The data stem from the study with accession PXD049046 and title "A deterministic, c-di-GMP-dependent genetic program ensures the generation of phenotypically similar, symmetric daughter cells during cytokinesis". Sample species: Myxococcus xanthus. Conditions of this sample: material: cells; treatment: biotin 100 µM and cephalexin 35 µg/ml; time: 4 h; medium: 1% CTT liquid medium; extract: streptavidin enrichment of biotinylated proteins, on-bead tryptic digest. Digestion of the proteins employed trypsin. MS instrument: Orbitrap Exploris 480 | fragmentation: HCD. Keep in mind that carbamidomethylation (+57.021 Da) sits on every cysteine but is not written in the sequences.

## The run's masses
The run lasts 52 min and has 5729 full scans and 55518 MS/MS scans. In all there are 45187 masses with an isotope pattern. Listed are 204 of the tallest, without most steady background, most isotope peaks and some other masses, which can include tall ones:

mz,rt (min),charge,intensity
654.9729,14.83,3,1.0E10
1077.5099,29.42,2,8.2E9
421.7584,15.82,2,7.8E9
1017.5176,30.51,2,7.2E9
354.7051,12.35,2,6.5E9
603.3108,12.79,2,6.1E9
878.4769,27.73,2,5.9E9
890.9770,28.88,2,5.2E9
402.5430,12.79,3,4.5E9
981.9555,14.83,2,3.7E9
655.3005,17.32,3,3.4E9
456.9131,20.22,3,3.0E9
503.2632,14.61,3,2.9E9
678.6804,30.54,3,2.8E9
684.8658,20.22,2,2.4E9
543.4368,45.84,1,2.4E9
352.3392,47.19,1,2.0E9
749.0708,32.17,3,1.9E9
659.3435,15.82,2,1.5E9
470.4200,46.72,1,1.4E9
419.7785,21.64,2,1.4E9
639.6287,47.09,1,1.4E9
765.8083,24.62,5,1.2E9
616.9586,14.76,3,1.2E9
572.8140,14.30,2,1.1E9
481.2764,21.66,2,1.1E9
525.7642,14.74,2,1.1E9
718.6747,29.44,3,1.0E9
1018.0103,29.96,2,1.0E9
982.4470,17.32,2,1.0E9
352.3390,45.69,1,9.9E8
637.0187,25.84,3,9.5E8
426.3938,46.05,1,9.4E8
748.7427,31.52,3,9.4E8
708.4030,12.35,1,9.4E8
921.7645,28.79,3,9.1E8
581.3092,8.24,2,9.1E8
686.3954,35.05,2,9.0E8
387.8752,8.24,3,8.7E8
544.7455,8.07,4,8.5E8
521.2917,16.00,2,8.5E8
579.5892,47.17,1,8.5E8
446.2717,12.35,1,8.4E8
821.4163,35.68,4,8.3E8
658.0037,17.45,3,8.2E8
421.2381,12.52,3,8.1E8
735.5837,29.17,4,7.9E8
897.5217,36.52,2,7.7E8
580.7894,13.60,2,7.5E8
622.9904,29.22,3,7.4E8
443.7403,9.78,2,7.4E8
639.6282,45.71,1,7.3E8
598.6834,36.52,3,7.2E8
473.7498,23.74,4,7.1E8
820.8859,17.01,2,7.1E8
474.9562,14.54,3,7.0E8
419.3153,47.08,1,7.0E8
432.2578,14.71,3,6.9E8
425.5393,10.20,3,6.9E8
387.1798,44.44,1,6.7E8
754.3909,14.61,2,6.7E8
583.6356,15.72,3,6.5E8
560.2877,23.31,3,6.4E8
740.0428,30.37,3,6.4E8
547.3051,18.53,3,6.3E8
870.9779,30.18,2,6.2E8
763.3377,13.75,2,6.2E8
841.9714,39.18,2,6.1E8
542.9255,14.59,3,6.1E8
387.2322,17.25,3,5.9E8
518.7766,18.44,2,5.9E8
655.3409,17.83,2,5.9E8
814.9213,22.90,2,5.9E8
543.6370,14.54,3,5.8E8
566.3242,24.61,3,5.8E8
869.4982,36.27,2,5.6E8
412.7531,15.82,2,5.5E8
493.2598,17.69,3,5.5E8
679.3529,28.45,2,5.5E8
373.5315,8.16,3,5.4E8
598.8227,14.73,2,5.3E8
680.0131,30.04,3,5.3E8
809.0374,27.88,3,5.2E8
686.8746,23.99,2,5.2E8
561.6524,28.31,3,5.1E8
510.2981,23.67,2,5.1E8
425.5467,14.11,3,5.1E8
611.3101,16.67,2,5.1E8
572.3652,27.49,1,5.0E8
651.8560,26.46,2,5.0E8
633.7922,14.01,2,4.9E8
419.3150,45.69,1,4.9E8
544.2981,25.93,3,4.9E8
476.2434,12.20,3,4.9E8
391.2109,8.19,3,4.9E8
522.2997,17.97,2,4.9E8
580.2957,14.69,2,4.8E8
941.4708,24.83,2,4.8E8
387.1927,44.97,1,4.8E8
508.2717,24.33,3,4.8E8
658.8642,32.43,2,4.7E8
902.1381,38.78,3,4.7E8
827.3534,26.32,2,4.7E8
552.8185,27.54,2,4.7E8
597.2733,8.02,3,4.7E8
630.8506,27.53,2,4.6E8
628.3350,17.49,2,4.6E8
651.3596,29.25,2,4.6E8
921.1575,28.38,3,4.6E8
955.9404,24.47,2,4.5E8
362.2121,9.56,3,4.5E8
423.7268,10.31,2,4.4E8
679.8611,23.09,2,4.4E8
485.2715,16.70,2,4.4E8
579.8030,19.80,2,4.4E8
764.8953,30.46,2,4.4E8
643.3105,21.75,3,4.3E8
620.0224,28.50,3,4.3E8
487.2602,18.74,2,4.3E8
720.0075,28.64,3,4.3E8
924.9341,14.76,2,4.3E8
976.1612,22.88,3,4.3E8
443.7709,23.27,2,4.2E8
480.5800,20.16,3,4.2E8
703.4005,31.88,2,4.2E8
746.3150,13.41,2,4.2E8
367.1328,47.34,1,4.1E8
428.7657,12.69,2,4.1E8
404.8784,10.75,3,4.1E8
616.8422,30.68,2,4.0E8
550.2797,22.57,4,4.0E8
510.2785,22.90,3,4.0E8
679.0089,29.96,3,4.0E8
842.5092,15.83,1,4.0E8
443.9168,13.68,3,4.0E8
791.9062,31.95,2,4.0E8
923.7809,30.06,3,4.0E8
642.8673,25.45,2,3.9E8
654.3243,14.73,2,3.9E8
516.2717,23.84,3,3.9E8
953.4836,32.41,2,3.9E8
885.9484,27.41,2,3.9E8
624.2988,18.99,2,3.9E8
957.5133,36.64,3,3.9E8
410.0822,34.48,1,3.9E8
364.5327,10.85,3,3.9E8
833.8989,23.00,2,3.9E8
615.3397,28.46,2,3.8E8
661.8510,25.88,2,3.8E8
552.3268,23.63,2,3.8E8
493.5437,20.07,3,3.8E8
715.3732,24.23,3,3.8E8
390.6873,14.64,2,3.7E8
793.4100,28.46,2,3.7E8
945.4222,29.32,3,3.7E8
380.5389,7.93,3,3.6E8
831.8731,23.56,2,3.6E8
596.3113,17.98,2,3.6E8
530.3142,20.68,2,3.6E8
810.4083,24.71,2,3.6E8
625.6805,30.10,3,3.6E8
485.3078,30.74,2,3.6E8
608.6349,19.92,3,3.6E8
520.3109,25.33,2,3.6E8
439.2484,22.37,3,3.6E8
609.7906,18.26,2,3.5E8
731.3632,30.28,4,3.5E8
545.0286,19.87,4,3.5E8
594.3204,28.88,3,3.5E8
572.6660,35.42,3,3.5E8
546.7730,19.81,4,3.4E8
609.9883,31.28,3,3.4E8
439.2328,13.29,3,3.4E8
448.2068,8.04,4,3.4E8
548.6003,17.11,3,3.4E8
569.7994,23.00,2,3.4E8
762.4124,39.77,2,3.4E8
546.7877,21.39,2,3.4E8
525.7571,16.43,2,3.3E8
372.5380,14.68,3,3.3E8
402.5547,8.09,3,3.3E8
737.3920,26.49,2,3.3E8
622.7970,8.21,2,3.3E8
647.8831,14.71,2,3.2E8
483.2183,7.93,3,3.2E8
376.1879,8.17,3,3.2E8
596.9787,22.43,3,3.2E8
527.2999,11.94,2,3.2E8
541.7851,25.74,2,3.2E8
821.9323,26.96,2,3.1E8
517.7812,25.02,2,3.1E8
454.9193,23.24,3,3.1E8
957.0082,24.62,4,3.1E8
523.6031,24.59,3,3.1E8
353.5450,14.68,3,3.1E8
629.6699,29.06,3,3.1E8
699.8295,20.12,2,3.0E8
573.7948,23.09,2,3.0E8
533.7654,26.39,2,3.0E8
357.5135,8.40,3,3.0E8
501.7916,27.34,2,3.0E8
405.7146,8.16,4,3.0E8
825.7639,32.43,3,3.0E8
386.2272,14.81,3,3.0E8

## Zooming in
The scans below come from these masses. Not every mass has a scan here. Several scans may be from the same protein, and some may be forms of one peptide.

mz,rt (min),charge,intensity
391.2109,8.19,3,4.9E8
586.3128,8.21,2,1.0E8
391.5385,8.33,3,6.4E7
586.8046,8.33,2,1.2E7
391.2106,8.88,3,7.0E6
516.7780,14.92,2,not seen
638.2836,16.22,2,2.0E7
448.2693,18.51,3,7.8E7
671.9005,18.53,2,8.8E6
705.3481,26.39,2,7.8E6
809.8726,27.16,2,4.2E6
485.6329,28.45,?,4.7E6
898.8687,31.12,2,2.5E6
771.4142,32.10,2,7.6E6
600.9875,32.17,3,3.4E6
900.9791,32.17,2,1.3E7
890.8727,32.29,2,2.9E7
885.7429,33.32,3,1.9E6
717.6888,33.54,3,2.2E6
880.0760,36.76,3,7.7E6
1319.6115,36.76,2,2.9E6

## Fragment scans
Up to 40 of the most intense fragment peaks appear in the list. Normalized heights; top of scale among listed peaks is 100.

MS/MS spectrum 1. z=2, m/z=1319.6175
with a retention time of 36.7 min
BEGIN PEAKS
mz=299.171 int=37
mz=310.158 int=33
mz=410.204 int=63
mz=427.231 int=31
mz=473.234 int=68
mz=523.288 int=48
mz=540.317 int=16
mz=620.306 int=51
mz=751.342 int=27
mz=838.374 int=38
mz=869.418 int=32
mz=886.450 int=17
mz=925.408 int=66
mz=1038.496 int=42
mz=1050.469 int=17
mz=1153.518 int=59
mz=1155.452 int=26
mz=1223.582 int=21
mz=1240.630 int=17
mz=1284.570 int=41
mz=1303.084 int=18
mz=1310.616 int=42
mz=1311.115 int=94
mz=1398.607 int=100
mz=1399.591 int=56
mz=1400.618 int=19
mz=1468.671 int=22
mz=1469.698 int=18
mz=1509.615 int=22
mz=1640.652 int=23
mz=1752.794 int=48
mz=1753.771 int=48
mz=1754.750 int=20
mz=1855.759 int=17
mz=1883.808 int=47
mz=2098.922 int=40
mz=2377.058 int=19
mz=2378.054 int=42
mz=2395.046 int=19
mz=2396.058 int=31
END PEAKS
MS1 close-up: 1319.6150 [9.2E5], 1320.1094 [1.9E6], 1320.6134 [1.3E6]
Interpreted peaks: 299.171 is b(3), 410.204 is b(4)-NH3, 427.231 is b(4), 473.234 is y(5), 523.288 is b(5)-NH3, 540.317 is b(5), 620.306 is y(6), 751.342 is y(7), 838.374 is y(8), 869.418 is b(8)-NH3, 886.450 is b(8), 925.408 is y(9), 1038.496 is y(10), 1153.518 is y(11), 1223.582 is b(9)-NH3, 1240.630 is b(9), 1284.570 is y(12), 1310.616 is parent-H2O++, 1311.115 is parent-NH3++, 1398.607 is y(13), 1468.671 is b(11)-NH3, 1752.794 is y(14), 1883.808 is y(15), 2098.922 is y(17), 2377.058 is b(20)-H2O, 2378.054 is b(20)-NH3, 2395.046 is b(20), 2396.058 is b(20) iso1
Putative peptide: QLGQLSQMK[+226.0776]NMDLSSMFGGDPK, very likely
Protein: Signal recognition particle protein (ffh, Q1D2W0)

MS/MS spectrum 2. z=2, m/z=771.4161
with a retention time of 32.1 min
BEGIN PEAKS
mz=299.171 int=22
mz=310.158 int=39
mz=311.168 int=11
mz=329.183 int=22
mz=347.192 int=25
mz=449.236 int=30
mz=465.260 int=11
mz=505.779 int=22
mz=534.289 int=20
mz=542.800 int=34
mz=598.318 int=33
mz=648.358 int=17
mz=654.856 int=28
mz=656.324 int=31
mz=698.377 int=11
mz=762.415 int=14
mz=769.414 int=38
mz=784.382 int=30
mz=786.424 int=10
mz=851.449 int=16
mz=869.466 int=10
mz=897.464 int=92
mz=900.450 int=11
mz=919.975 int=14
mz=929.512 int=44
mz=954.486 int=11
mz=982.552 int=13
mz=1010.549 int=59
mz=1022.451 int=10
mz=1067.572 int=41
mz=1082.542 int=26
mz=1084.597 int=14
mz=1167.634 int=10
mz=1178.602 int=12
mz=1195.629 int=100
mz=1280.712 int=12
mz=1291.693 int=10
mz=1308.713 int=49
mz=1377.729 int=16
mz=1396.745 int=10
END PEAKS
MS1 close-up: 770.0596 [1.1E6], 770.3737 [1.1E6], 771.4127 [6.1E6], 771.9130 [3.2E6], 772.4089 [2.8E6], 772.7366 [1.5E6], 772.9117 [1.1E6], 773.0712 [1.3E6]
Interpreted peaks: 299.171 is int(QLG), 329.183 is y(3)-H2O, 347.192 is y(3), 449.236 is b(6)++, 505.779 is b(7)++, 534.289 is b(8)++, 598.318 is b(9)++, 654.856 is b(10)++, 656.324 is int(PGFK[+226.0776]), 698.377 is b(11)++, 769.414 is b(5), 784.382 is int(PGFK[+226.0776]Q), 869.466 is a(6), 897.464 is b(6), 982.552 is a(7), 1010.549 is b(7), 1067.572 is b(8), 1167.634 is a(9), 1178.602 is b(9)-NH3, 1195.629 is b(9), 1280.712 is a(10), 1291.693 is b(10)-NH3, 1308.713 is b(10), 1377.729 is b(11)-H2O
Putative peptide: IPGFK[+226.0776]QLGQLSQ, very likely / PIGFK[+226.0776]QLGQLSQ, long shot
Protein: Signal recognition particle protein (ffh, Q1D2W0)

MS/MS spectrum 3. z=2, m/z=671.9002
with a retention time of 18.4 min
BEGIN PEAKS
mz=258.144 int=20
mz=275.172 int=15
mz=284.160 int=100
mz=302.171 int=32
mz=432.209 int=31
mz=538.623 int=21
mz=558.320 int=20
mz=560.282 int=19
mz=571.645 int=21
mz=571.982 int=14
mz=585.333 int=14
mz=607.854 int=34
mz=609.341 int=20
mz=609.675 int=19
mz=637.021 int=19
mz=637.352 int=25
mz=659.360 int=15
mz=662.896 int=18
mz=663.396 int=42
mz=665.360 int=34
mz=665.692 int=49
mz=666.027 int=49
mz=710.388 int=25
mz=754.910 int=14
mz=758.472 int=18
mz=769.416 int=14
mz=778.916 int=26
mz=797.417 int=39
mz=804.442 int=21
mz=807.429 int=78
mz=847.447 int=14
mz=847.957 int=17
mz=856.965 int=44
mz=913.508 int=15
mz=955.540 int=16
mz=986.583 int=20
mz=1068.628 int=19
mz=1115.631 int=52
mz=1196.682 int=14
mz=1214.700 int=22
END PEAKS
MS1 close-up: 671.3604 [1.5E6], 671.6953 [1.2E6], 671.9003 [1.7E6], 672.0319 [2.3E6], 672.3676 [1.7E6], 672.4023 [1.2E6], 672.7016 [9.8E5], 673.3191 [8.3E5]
Interpreted peaks: 258.144 is y(2)-NH3, 275.172 is y(2), 284.160 is b(5)-H2O++, 558.320 is y(9)++, 585.333 is b(5), 607.854 is y(10)++, 662.896 is parent-H2O++, 663.396 is parent-NH3++, 758.472 is y(6), 955.540 is b(8), 986.583 is y(8), 1068.628 is b(9), 1115.631 is y(9), 1196.682 is b(10), 1214.700 is y(10)
Putative peptide: KVEEVKELLQK, near certain
Protein: Signal recognition particle protein (ffh, Q1D2W0)

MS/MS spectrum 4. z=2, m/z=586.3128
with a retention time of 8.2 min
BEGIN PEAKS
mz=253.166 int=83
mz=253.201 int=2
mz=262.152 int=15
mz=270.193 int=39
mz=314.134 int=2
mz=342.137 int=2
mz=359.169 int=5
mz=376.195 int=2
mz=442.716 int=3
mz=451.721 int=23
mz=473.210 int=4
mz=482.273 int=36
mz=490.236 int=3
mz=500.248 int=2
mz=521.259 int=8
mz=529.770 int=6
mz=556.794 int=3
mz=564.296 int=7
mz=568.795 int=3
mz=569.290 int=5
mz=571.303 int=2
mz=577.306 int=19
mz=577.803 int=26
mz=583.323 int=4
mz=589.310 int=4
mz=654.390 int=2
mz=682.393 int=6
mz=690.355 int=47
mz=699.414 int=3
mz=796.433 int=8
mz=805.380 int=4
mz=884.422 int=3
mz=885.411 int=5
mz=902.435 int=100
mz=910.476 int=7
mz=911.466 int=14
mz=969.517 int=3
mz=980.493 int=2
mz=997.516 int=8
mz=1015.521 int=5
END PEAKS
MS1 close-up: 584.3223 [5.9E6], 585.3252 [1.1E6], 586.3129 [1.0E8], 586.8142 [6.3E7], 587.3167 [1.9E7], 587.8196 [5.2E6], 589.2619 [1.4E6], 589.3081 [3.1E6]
Interpreted peaks: 253.166 is b(2)-NH3, 262.152 is y(2), 270.193 is b(2), 314.134 is int(PDT), 359.169 is y(3)-NH3, 376.195 is y(3), 442.716 is y(8)-H2O++, 451.721 is y(8)++, 473.210 is y(4)-NH3, 482.273 is b(4), 490.236 is y(4), 521.259 is y(9)-NH3++, 529.770 is y(9)++, 577.306 is parent-H2O++, 577.803 is parent-NH3++, 583.323 is b(5), 589.310 is y(5), 654.390 is a(6), 682.393 is b(6), 690.355 is y(6), 796.433 is b(7), 805.380 is y(7), 884.422 is y(8)-H2O, 885.411 is y(8)-NH3, 902.435 is y(8), 910.476 is b(8), 969.517 is a(9), 997.516 is b(9)
Putative peptide: LRPDTVNNSR, near certain
Protein: Signal recognition particle protein (ffh, Q1D2W0)

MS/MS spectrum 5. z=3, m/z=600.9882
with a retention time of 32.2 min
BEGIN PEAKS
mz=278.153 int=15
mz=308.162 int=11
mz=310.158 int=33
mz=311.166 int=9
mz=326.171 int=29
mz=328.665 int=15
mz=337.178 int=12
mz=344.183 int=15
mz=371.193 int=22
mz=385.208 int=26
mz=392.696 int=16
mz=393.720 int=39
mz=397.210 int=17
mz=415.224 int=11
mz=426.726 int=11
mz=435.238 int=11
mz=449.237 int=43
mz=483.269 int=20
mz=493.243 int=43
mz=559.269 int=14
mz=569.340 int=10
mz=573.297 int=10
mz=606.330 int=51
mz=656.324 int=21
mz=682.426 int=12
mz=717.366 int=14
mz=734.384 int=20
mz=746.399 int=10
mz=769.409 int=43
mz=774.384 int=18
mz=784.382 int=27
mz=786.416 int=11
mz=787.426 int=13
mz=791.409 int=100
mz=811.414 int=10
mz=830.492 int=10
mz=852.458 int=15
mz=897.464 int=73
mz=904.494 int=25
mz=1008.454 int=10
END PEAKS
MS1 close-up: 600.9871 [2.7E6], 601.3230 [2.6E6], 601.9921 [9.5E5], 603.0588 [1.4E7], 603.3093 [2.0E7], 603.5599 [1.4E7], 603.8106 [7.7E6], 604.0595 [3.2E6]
Relative to scan 2, this peptide measures about 259.13 Da heavier. Recurring here: that scan's b(5), b(6) and b(6)++. Moved by the same mass: that scan's y(3) to 606.330 (y(5) here).
Interpreted peaks: 278.153 is y(2), 385.208 is b(5)++, 449.237 is b(6)++, 493.243 is y(4), 559.269 is int(GFK[+226.0776]), 606.330 is y(5), 656.324 is int(PGFK[+226.0776]), 717.366 is y(6)-NH3, 734.384 is y(6), 769.409 is b(5), 774.384 is y(7)-NH3, 784.382 is int(PGFK[+226.0776]Q), 791.409 is y(7), 897.464 is b(6), 904.494 is y(8)
Putative peptide: IPGFK[+226.0776]QLGQLSQMK, very likely
Protein: Signal recognition particle protein (ffh, Q1D2W0)

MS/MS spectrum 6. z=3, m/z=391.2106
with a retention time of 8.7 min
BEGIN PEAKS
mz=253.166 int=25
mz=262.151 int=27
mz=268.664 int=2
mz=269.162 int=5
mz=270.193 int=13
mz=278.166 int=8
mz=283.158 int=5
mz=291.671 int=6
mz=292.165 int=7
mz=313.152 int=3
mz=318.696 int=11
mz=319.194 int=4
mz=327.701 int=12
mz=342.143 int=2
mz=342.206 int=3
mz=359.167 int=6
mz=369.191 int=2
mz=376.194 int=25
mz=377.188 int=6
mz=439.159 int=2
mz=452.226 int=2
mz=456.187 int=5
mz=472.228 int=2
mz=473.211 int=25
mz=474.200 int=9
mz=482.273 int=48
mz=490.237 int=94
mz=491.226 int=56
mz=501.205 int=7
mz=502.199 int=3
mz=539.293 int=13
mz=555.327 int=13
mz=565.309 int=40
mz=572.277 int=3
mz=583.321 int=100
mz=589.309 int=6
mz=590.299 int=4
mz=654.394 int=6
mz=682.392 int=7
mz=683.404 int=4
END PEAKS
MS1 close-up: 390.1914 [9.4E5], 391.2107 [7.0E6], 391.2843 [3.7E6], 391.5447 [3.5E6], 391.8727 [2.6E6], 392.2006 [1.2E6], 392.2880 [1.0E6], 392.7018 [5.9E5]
Same neutral mass as scan 4, at another charge and at about the same time. The peaks in common include that scan's b(2), b(4), b(5), b(6), y(2), y(3), y(4) and y(5).
Interpreted peaks: 253.166 is b(2)-NH3, 262.151 is y(2), 270.193 is b(2), 283.158 is b(5)-H2O++, 292.165 is b(5)++, 359.167 is y(3)-NH3, 369.191 is int(RPD), 376.194 is y(3), 472.228 is y(4)-H2O, 473.211 is y(4)-NH3, 482.273 is b(4), 490.237 is y(4), 555.327 is a(5), 565.309 is b(5)-H2O, 572.277 is y(5)-NH3, 583.321 is b(5), 589.309 is y(5), 654.394 is a(6), 682.392 is b(6)
Putative peptide: LRPDTVNNSR, near certain
Protein: Signal recognition particle protein (ffh, Q1D2W0)

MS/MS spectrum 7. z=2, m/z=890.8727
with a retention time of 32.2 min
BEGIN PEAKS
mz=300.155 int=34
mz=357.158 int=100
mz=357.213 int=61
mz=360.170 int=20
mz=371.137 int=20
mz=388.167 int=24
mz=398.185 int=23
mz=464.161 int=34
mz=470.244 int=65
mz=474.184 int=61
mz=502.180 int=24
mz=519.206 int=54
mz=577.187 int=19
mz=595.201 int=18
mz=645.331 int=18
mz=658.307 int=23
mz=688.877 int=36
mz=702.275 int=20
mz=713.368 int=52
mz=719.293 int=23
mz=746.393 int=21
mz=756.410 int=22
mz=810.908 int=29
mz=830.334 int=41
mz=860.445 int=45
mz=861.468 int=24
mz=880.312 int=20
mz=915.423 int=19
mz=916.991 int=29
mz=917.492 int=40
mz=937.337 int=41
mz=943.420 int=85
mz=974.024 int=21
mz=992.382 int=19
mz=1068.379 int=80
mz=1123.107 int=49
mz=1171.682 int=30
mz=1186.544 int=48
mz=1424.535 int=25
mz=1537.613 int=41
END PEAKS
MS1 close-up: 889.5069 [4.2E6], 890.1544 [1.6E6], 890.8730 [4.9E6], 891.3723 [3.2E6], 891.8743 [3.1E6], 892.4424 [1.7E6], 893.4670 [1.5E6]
Interpreted peaks: 357.158 is int(PMQ), 357.213 is y(3), 464.161 is b(5), 470.244 is int(PMQL), 474.184 is int(PGMGM), 577.187 is b(6)-H2O, 595.201 is b(6), 713.368 is y(6), 880.312 is b(9), 937.337 is b(10), 1068.379 is b(11), 1186.544 is y(11), 1424.535 is b(14), 1537.613 is b(15)
Putative peptide: MMSGGMPGMGMPMQLPQ, very likely
Protein: Signal recognition particle protein (ffh, Q1D2W0)

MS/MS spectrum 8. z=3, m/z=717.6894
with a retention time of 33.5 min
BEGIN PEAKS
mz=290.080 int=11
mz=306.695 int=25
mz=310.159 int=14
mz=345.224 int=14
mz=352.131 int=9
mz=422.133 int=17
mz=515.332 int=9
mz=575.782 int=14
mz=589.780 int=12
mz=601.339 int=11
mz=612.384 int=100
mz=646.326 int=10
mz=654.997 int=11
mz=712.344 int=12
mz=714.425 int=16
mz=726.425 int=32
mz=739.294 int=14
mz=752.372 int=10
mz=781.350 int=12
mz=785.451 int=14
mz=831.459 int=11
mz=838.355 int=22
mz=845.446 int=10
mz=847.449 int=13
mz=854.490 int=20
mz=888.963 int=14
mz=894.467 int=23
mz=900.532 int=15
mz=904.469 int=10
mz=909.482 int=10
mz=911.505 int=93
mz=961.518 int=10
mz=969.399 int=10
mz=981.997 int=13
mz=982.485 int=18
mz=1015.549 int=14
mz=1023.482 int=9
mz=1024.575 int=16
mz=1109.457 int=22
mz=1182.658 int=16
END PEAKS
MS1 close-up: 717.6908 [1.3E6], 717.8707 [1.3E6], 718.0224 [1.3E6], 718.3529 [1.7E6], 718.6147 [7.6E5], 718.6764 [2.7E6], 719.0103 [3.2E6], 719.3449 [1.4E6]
Interpreted peaks: 306.695 is y(6)++, 345.224 is y(3), 352.131 is b(3), 515.332 is y(5), 612.384 is y(6), 726.425 is y(7), 739.294 is b(6), 838.355 is b(7), 854.490 is y(8), 911.505 is y(9), 969.399 is b(8), 1109.457 is b(10)-H2O, 1182.658 is y(12)
Putative peptide: FGM[+15.9949]MQQVMGTIGQNPGLLGR, very likely / FGMM[+15.9949]QQVMGTIGQNPGLLGR, long shot
Protein: Signal recognition particle protein (ffh, Q1D2W0)

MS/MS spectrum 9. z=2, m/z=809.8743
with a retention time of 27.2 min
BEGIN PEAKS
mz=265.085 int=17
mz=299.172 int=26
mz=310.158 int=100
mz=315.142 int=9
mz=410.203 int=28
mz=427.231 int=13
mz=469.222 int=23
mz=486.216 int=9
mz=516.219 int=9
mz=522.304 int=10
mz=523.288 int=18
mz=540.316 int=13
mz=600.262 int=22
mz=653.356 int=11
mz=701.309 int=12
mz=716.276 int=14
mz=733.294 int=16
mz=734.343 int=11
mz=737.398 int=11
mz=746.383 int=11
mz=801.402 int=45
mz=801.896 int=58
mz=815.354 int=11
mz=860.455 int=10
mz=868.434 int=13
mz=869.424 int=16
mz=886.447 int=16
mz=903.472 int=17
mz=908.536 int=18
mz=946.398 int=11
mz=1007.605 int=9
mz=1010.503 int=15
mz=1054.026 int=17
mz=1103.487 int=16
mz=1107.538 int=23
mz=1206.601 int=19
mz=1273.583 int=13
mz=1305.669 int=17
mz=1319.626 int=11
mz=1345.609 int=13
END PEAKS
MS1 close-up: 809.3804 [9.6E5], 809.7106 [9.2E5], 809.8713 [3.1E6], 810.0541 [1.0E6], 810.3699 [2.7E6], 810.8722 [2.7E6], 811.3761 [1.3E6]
Interpreted peaks: 265.085 is y(2), 299.172 is b(3), 410.203 is b(4)-NH3, 427.231 is b(4), 522.304 is b(5)-H2O, 523.288 is b(5)-NH3, 540.316 is b(5), 600.262 is int(MK[+226.0776]N), 701.309 is int(SQMK[+226.0776]), 716.276 is y(4)-NH3, 733.294 is y(4), 734.343 is b(11)-H2O++, 737.398 is b(7)-H2O, 868.434 is b(8)-H2O, 869.424 is b(8)-NH3, 886.447 is b(8)
Putative peptide: QLGQLSQMK[+226.0776]NMD, toss-up
Protein: Signal recognition particle protein (ffh, Q1D2W0), if the peptide is right

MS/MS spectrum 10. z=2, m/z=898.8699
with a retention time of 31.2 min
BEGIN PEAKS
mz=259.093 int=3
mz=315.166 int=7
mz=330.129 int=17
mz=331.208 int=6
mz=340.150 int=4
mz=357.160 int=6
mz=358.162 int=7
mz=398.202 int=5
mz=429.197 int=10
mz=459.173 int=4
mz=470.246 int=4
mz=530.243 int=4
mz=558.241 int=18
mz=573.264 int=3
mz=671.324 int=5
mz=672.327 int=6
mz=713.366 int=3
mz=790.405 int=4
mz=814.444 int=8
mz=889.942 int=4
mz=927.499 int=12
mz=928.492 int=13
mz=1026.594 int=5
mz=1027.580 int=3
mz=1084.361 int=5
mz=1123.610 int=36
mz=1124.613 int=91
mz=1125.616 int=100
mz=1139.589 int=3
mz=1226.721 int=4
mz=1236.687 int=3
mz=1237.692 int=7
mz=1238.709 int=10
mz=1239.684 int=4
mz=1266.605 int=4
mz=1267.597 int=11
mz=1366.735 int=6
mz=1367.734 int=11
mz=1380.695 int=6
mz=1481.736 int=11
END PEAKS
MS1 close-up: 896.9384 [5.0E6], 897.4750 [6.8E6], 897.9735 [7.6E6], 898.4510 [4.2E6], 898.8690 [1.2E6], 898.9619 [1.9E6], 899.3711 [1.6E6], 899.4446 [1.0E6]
Interpreted peaks: nothing assigned
Putative peptide: none found

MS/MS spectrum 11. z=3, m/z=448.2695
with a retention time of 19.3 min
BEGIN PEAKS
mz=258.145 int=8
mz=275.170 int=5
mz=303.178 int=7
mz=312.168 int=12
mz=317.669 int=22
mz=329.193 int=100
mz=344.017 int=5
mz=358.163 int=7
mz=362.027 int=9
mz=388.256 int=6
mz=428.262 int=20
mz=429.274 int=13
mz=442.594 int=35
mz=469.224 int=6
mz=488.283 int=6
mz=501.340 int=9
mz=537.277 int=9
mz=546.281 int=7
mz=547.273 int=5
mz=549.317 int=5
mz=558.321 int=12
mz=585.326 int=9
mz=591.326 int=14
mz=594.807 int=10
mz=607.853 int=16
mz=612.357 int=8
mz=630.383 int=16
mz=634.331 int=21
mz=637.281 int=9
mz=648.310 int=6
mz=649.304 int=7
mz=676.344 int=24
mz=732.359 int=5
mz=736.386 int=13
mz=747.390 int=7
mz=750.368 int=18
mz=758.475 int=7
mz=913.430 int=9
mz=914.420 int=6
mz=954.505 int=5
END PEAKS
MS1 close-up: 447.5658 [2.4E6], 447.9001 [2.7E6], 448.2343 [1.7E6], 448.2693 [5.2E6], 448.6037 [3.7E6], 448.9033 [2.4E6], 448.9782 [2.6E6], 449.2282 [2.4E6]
The same neutral mass as scan 3, at another charge. Shared peaks include scan 3's b(5), y(2), y(6), y(9)++ and y(10)++.
Interpreted peaks: 258.145 is y(2)-NH3, 275.170 is y(2), 358.163 is int(VEE), 388.256 is y(3), 429.274 is y(7)++, 442.594 is parent-NH3+++, 469.224 is b(4)-NH3, 501.340 is y(4), 549.317 is y(9)-H2O++, 558.321 is y(9)++, 585.326 is b(5), 607.853 is y(10)++, 630.383 is y(5), 758.475 is y(6)
Putative peptide: KVEEVKELLQK, near certain
Protein: Signal recognition particle protein (ffh, Q1D2W0)
Looks chimeric with: DTKYELYVPGR, 3+, precursor 447.57. Ions: 329.193 is y(3), 428.262 is y(4), 591.326 is y(5), 637.281 is b(5), 750.368 is b(6), 913.430 is b(7)

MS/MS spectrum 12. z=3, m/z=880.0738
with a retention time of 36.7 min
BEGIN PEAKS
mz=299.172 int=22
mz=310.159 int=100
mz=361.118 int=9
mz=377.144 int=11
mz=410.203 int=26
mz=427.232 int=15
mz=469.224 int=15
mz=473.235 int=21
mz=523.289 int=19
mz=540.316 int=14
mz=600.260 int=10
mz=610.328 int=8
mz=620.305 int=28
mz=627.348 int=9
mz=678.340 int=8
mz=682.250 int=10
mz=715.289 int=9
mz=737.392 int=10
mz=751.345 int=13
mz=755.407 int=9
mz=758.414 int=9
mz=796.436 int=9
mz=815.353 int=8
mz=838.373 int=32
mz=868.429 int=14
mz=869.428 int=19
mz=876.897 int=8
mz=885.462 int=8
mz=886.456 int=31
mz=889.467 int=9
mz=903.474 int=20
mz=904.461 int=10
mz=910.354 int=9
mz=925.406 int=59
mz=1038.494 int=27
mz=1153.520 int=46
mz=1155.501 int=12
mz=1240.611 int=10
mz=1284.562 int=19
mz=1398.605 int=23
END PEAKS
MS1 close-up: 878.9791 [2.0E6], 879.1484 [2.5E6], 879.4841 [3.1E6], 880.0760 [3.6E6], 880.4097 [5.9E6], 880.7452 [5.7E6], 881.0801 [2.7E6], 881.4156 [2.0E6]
The same neutral mass as scan 1, at another charge and at about the same time. Shared peaks include scan 1's y(6), y(7), y(8), y(9), y(10), y(11), y(12) and y(13).
Interpreted peaks: 299.172 is b(3), 361.118 is int(NMD), 377.144 is int(FGGD), 410.203 is b(4)-NH3, 427.232 is b(4), 469.224 is int(K[+226.0776]N), 473.235 is y(5), 523.289 is b(5)-NH3, 540.316 is b(5), 600.260 is int(MK[+226.0776]N), 620.305 is y(6), 627.348 is b(6), 715.289 is int(K[+226.0776]NMD), 737.392 is b(7)-H2O, 751.345 is y(7), 755.407 is b(7), 838.373 is y(8), 868.429 is b(8)-H2O, 869.428 is b(8)-NH3, 876.897 is y(14)++, 925.406 is y(9), 1038.494 is y(10), 1153.520 is y(11), 1240.611 is b(9), 1284.562 is y(12), 1398.605 is y(13)
Putative peptide: QLGQLSQMK[+226.0776]NMDLSSMFGGDPK, very likely
Protein: Signal recognition particle protein (ffh, Q1D2W0)

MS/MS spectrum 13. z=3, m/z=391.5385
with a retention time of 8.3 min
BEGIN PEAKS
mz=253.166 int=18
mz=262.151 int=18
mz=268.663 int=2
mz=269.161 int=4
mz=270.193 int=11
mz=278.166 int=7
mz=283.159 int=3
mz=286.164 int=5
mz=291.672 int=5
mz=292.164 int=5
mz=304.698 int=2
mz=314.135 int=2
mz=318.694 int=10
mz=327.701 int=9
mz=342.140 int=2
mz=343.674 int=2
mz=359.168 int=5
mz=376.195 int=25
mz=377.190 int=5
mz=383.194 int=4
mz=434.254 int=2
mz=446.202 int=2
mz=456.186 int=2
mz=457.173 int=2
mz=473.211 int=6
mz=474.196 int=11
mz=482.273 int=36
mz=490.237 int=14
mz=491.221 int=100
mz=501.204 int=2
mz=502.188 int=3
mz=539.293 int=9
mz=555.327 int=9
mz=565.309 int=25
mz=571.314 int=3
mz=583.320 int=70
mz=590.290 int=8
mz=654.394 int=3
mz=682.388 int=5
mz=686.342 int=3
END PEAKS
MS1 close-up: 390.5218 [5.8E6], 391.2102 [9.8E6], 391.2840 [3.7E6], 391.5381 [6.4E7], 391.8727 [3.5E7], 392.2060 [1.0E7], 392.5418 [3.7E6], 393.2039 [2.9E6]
Compared with scan 4, the neutral mass is about 0.98 Da heavier. Recurring here: scan 4's b(2), b(4), b(5), b(6), y(2) and y(3). Shifted by that mass: scan 4's y(4) to 491.221, y(5) to 590.290.
Interpreted peaks: 253.166 is b(2)-NH3, 262.151 is y(2), 270.193 is b(2), 283.159 is b(5)-H2O++, 292.164 is b(5)++, 314.135 is int(PDT), 359.168 is y(3)-NH3, 376.195 is y(3), 473.211 is y(4)-H2O, 474.196 is y(4)-NH3, 482.273 is b(4), 491.221 is y(4), 555.327 is a(5), 565.309 is b(5)-H2O, 583.320 is b(5), 590.290 is y(5), 654.394 is a(6), 682.388 is b(6)
Putative peptide: LRPDTVN[+0.9840]NSR, near certain
Protein: Signal recognition particle protein (ffh, Q1D2W0)

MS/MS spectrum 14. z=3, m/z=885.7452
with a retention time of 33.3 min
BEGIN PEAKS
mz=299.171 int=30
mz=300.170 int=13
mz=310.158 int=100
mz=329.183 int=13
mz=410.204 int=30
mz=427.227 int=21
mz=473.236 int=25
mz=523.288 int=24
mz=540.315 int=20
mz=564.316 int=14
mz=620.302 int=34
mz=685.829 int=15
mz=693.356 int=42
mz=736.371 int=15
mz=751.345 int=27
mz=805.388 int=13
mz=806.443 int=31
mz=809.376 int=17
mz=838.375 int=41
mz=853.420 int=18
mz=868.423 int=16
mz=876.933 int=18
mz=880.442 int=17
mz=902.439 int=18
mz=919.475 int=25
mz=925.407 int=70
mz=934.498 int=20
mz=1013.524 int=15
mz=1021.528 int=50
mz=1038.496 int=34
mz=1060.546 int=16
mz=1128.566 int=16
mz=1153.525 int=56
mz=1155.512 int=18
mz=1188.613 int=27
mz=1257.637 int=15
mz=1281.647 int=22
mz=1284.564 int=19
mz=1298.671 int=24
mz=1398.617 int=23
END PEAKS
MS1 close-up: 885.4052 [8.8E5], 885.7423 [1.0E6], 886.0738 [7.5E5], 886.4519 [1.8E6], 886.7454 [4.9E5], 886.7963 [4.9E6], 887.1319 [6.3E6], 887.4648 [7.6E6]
Interpreted peaks: 299.171 is b(3), 329.183 is int(QLS), 410.204 is b(4)-NH3, 427.227 is b(4), 473.236 is y(5), 523.288 is b(5)-NH3, 540.315 is b(5), 620.302 is y(6), 685.829 is b(10)++, 751.345 is y(7), 838.375 is y(8), 902.439 is b(8), 925.407 is y(9), 1038.496 is y(10), 1153.525 is y(11), 1284.564 is y(12), 1398.617 is y(13)
Putative peptide: QLGQLSQM[+15.9949]K[+226.0776]NMDLSSMFGGDPK via the M+1 peak, very likely
Protein: Signal recognition particle protein (ffh, Q1D2W0)

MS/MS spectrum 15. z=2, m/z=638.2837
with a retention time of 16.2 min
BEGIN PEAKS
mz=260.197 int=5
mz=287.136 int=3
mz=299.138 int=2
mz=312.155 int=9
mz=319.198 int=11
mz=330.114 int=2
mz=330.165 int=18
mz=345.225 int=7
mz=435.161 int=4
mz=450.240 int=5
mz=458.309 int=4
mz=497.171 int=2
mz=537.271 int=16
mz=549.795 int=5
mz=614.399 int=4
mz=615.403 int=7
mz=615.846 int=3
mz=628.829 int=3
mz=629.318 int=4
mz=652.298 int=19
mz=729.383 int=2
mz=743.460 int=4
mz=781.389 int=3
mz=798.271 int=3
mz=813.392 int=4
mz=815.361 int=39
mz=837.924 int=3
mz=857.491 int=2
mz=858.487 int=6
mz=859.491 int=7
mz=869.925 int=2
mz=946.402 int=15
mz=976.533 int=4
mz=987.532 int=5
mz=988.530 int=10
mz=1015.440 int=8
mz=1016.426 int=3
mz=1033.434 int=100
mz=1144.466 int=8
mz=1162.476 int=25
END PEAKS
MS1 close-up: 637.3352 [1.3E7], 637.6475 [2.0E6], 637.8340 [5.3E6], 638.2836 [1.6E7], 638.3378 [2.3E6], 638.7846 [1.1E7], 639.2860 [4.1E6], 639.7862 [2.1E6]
Interpreted peaks: 312.155 is b(3)-H2O, 319.198 is y(3), 330.165 is b(3), 450.240 is y(4), 497.171 is int(SMYD), 537.271 is y(5), 652.298 is y(6), 815.361 is y(7), 946.402 is y(8), 1033.434 is y(9), 1144.466 is y(10)-H2O, 1162.476 is y(10)
Putative peptide: IESMYDSMTAK, near certain
Protein: Signal recognition particle protein (ffh, Q1D2W0)
Looks chimeric with: TGQEDQGVIGLR, 2+, precursor 636.83. Ions: 287.136 is b(3), 345.225 is y(3), 458.309 is y(4), 614.399 is y(6)

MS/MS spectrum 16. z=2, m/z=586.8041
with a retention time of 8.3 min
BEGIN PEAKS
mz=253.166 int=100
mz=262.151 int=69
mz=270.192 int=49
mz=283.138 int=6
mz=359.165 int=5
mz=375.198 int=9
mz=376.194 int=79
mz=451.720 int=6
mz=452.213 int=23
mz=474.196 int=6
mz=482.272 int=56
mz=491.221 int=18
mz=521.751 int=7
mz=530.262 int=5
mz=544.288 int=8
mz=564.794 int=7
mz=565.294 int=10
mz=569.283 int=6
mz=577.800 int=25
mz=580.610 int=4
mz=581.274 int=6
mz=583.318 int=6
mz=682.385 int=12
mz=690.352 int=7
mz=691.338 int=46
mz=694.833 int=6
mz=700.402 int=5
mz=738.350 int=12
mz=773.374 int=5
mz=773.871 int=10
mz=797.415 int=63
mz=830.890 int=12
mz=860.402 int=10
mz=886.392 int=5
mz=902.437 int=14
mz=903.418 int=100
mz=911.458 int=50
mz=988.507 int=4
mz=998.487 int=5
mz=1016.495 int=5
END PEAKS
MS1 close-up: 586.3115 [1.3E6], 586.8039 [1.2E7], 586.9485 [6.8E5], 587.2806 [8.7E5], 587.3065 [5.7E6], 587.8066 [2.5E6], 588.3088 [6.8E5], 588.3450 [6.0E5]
Same neutral mass as scan 13, in a different charge state and at about the same time. Shared peaks include that scan's b(2), b(4), b(5), b(6), y(2), y(3) and y(4).
Interpreted peaks: 253.166 is b(2)-NH3, 262.151 is y(2), 270.192 is b(2), 359.165 is y(3)-NH3, 376.194 is y(3), 452.213 is y(8)++, 474.196 is y(4)-NH3, 482.272 is b(4), 491.221 is y(4), 521.751 is y(9)-NH3++, 530.262 is y(9)++, 577.800 is parent-H2O++, 583.318 is b(5), 682.385 is b(6), 691.338 is y(6), 797.415 is b(7), 886.392 is y(8)-NH3, 903.418 is y(8), 911.458 is b(8), 998.487 is b(9)
Putative peptide: LRPDTVN[+0.9840]NSR, near certain
Protein: Signal recognition particle protein (ffh, Q1D2W0)

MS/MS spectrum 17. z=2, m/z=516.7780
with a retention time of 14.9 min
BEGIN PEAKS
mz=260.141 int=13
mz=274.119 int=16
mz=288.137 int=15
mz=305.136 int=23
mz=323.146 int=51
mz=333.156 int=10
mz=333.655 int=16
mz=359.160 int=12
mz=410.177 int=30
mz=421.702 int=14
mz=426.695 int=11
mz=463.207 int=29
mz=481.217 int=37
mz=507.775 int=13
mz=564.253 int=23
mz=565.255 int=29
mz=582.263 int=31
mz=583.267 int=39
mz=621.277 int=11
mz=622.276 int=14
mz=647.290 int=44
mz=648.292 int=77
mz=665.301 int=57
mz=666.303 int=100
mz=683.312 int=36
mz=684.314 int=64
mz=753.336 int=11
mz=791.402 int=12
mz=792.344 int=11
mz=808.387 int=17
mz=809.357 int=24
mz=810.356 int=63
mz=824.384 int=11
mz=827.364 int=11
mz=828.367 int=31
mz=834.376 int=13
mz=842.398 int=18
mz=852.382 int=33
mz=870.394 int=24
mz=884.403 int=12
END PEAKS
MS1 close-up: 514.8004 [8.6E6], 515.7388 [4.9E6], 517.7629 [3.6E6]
Interpreted peaks: 260.141 is y(2)-H2O, 507.775 is parent-H2O++, 791.402 is y(7)
Putative peptide: QLGQLSQMK, toss-up
Protein: Signal recognition particle protein (ffh, Q1D2W0), if the peptide is right

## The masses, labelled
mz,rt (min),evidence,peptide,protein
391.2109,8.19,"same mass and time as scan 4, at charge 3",LRPDTVNNSR,ffh
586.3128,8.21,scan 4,LRPDTVNNSR,ffh
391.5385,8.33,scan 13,LRPDTVN[+0.9840]NSR,ffh
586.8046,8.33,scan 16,LRPDTVN[+0.9840]NSR,ffh
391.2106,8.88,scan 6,LRPDTVNNSR,ffh
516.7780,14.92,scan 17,QLGQLSQMK (uncertain),"ffh, if the peptide is right"
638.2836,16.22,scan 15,IESMYDSMTAK,ffh
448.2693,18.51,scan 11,KVEEVKELLQK,ffh
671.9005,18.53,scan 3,KVEEVKELLQK,ffh
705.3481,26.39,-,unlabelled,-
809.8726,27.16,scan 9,QLGQLSQMK[+226.0776]NMD (only a guess),"ffh, if the peptide is right"
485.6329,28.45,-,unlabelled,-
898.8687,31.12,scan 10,unlabelled,-
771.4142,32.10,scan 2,IPGFK[+226.0776]QLGQLSQ,ffh
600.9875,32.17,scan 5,IPGFK[+226.0776]QLGQLSQMK,ffh
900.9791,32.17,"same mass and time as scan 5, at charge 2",IPGFK[+226.0776]QLGQLSQMK,ffh
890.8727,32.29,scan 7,MMSGGMPGMGMPMQLPQ,ffh
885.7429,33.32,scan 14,QLGQLSQM[+15.9949]K[+226.0776]NMDLSSMFGGDPK via the M+1 peak,ffh
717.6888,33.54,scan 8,FGM[+15.9949]MQQVMGTIGQNPGLLGR (site uncertain),ffh
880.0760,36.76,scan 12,QLGQLSQMK[+226.0776]NMDLSSMFGGDPK,ffh
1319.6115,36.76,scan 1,QLGQLSQMK[+226.0776]NMDLSSMFGGDPK,ffh

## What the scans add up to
- Scans 1, 2, 3, 4, 5, 6, 7, 8, 11, 12, 13, 14, 15 and 16: 8 peptides of Signal recognition particle protein (ffh, Q1D2W0). These scans cover residues 382-392, 395-404, 415-472 and 477-493 of its 548 residues. Scans 9 and 17 may belong here too.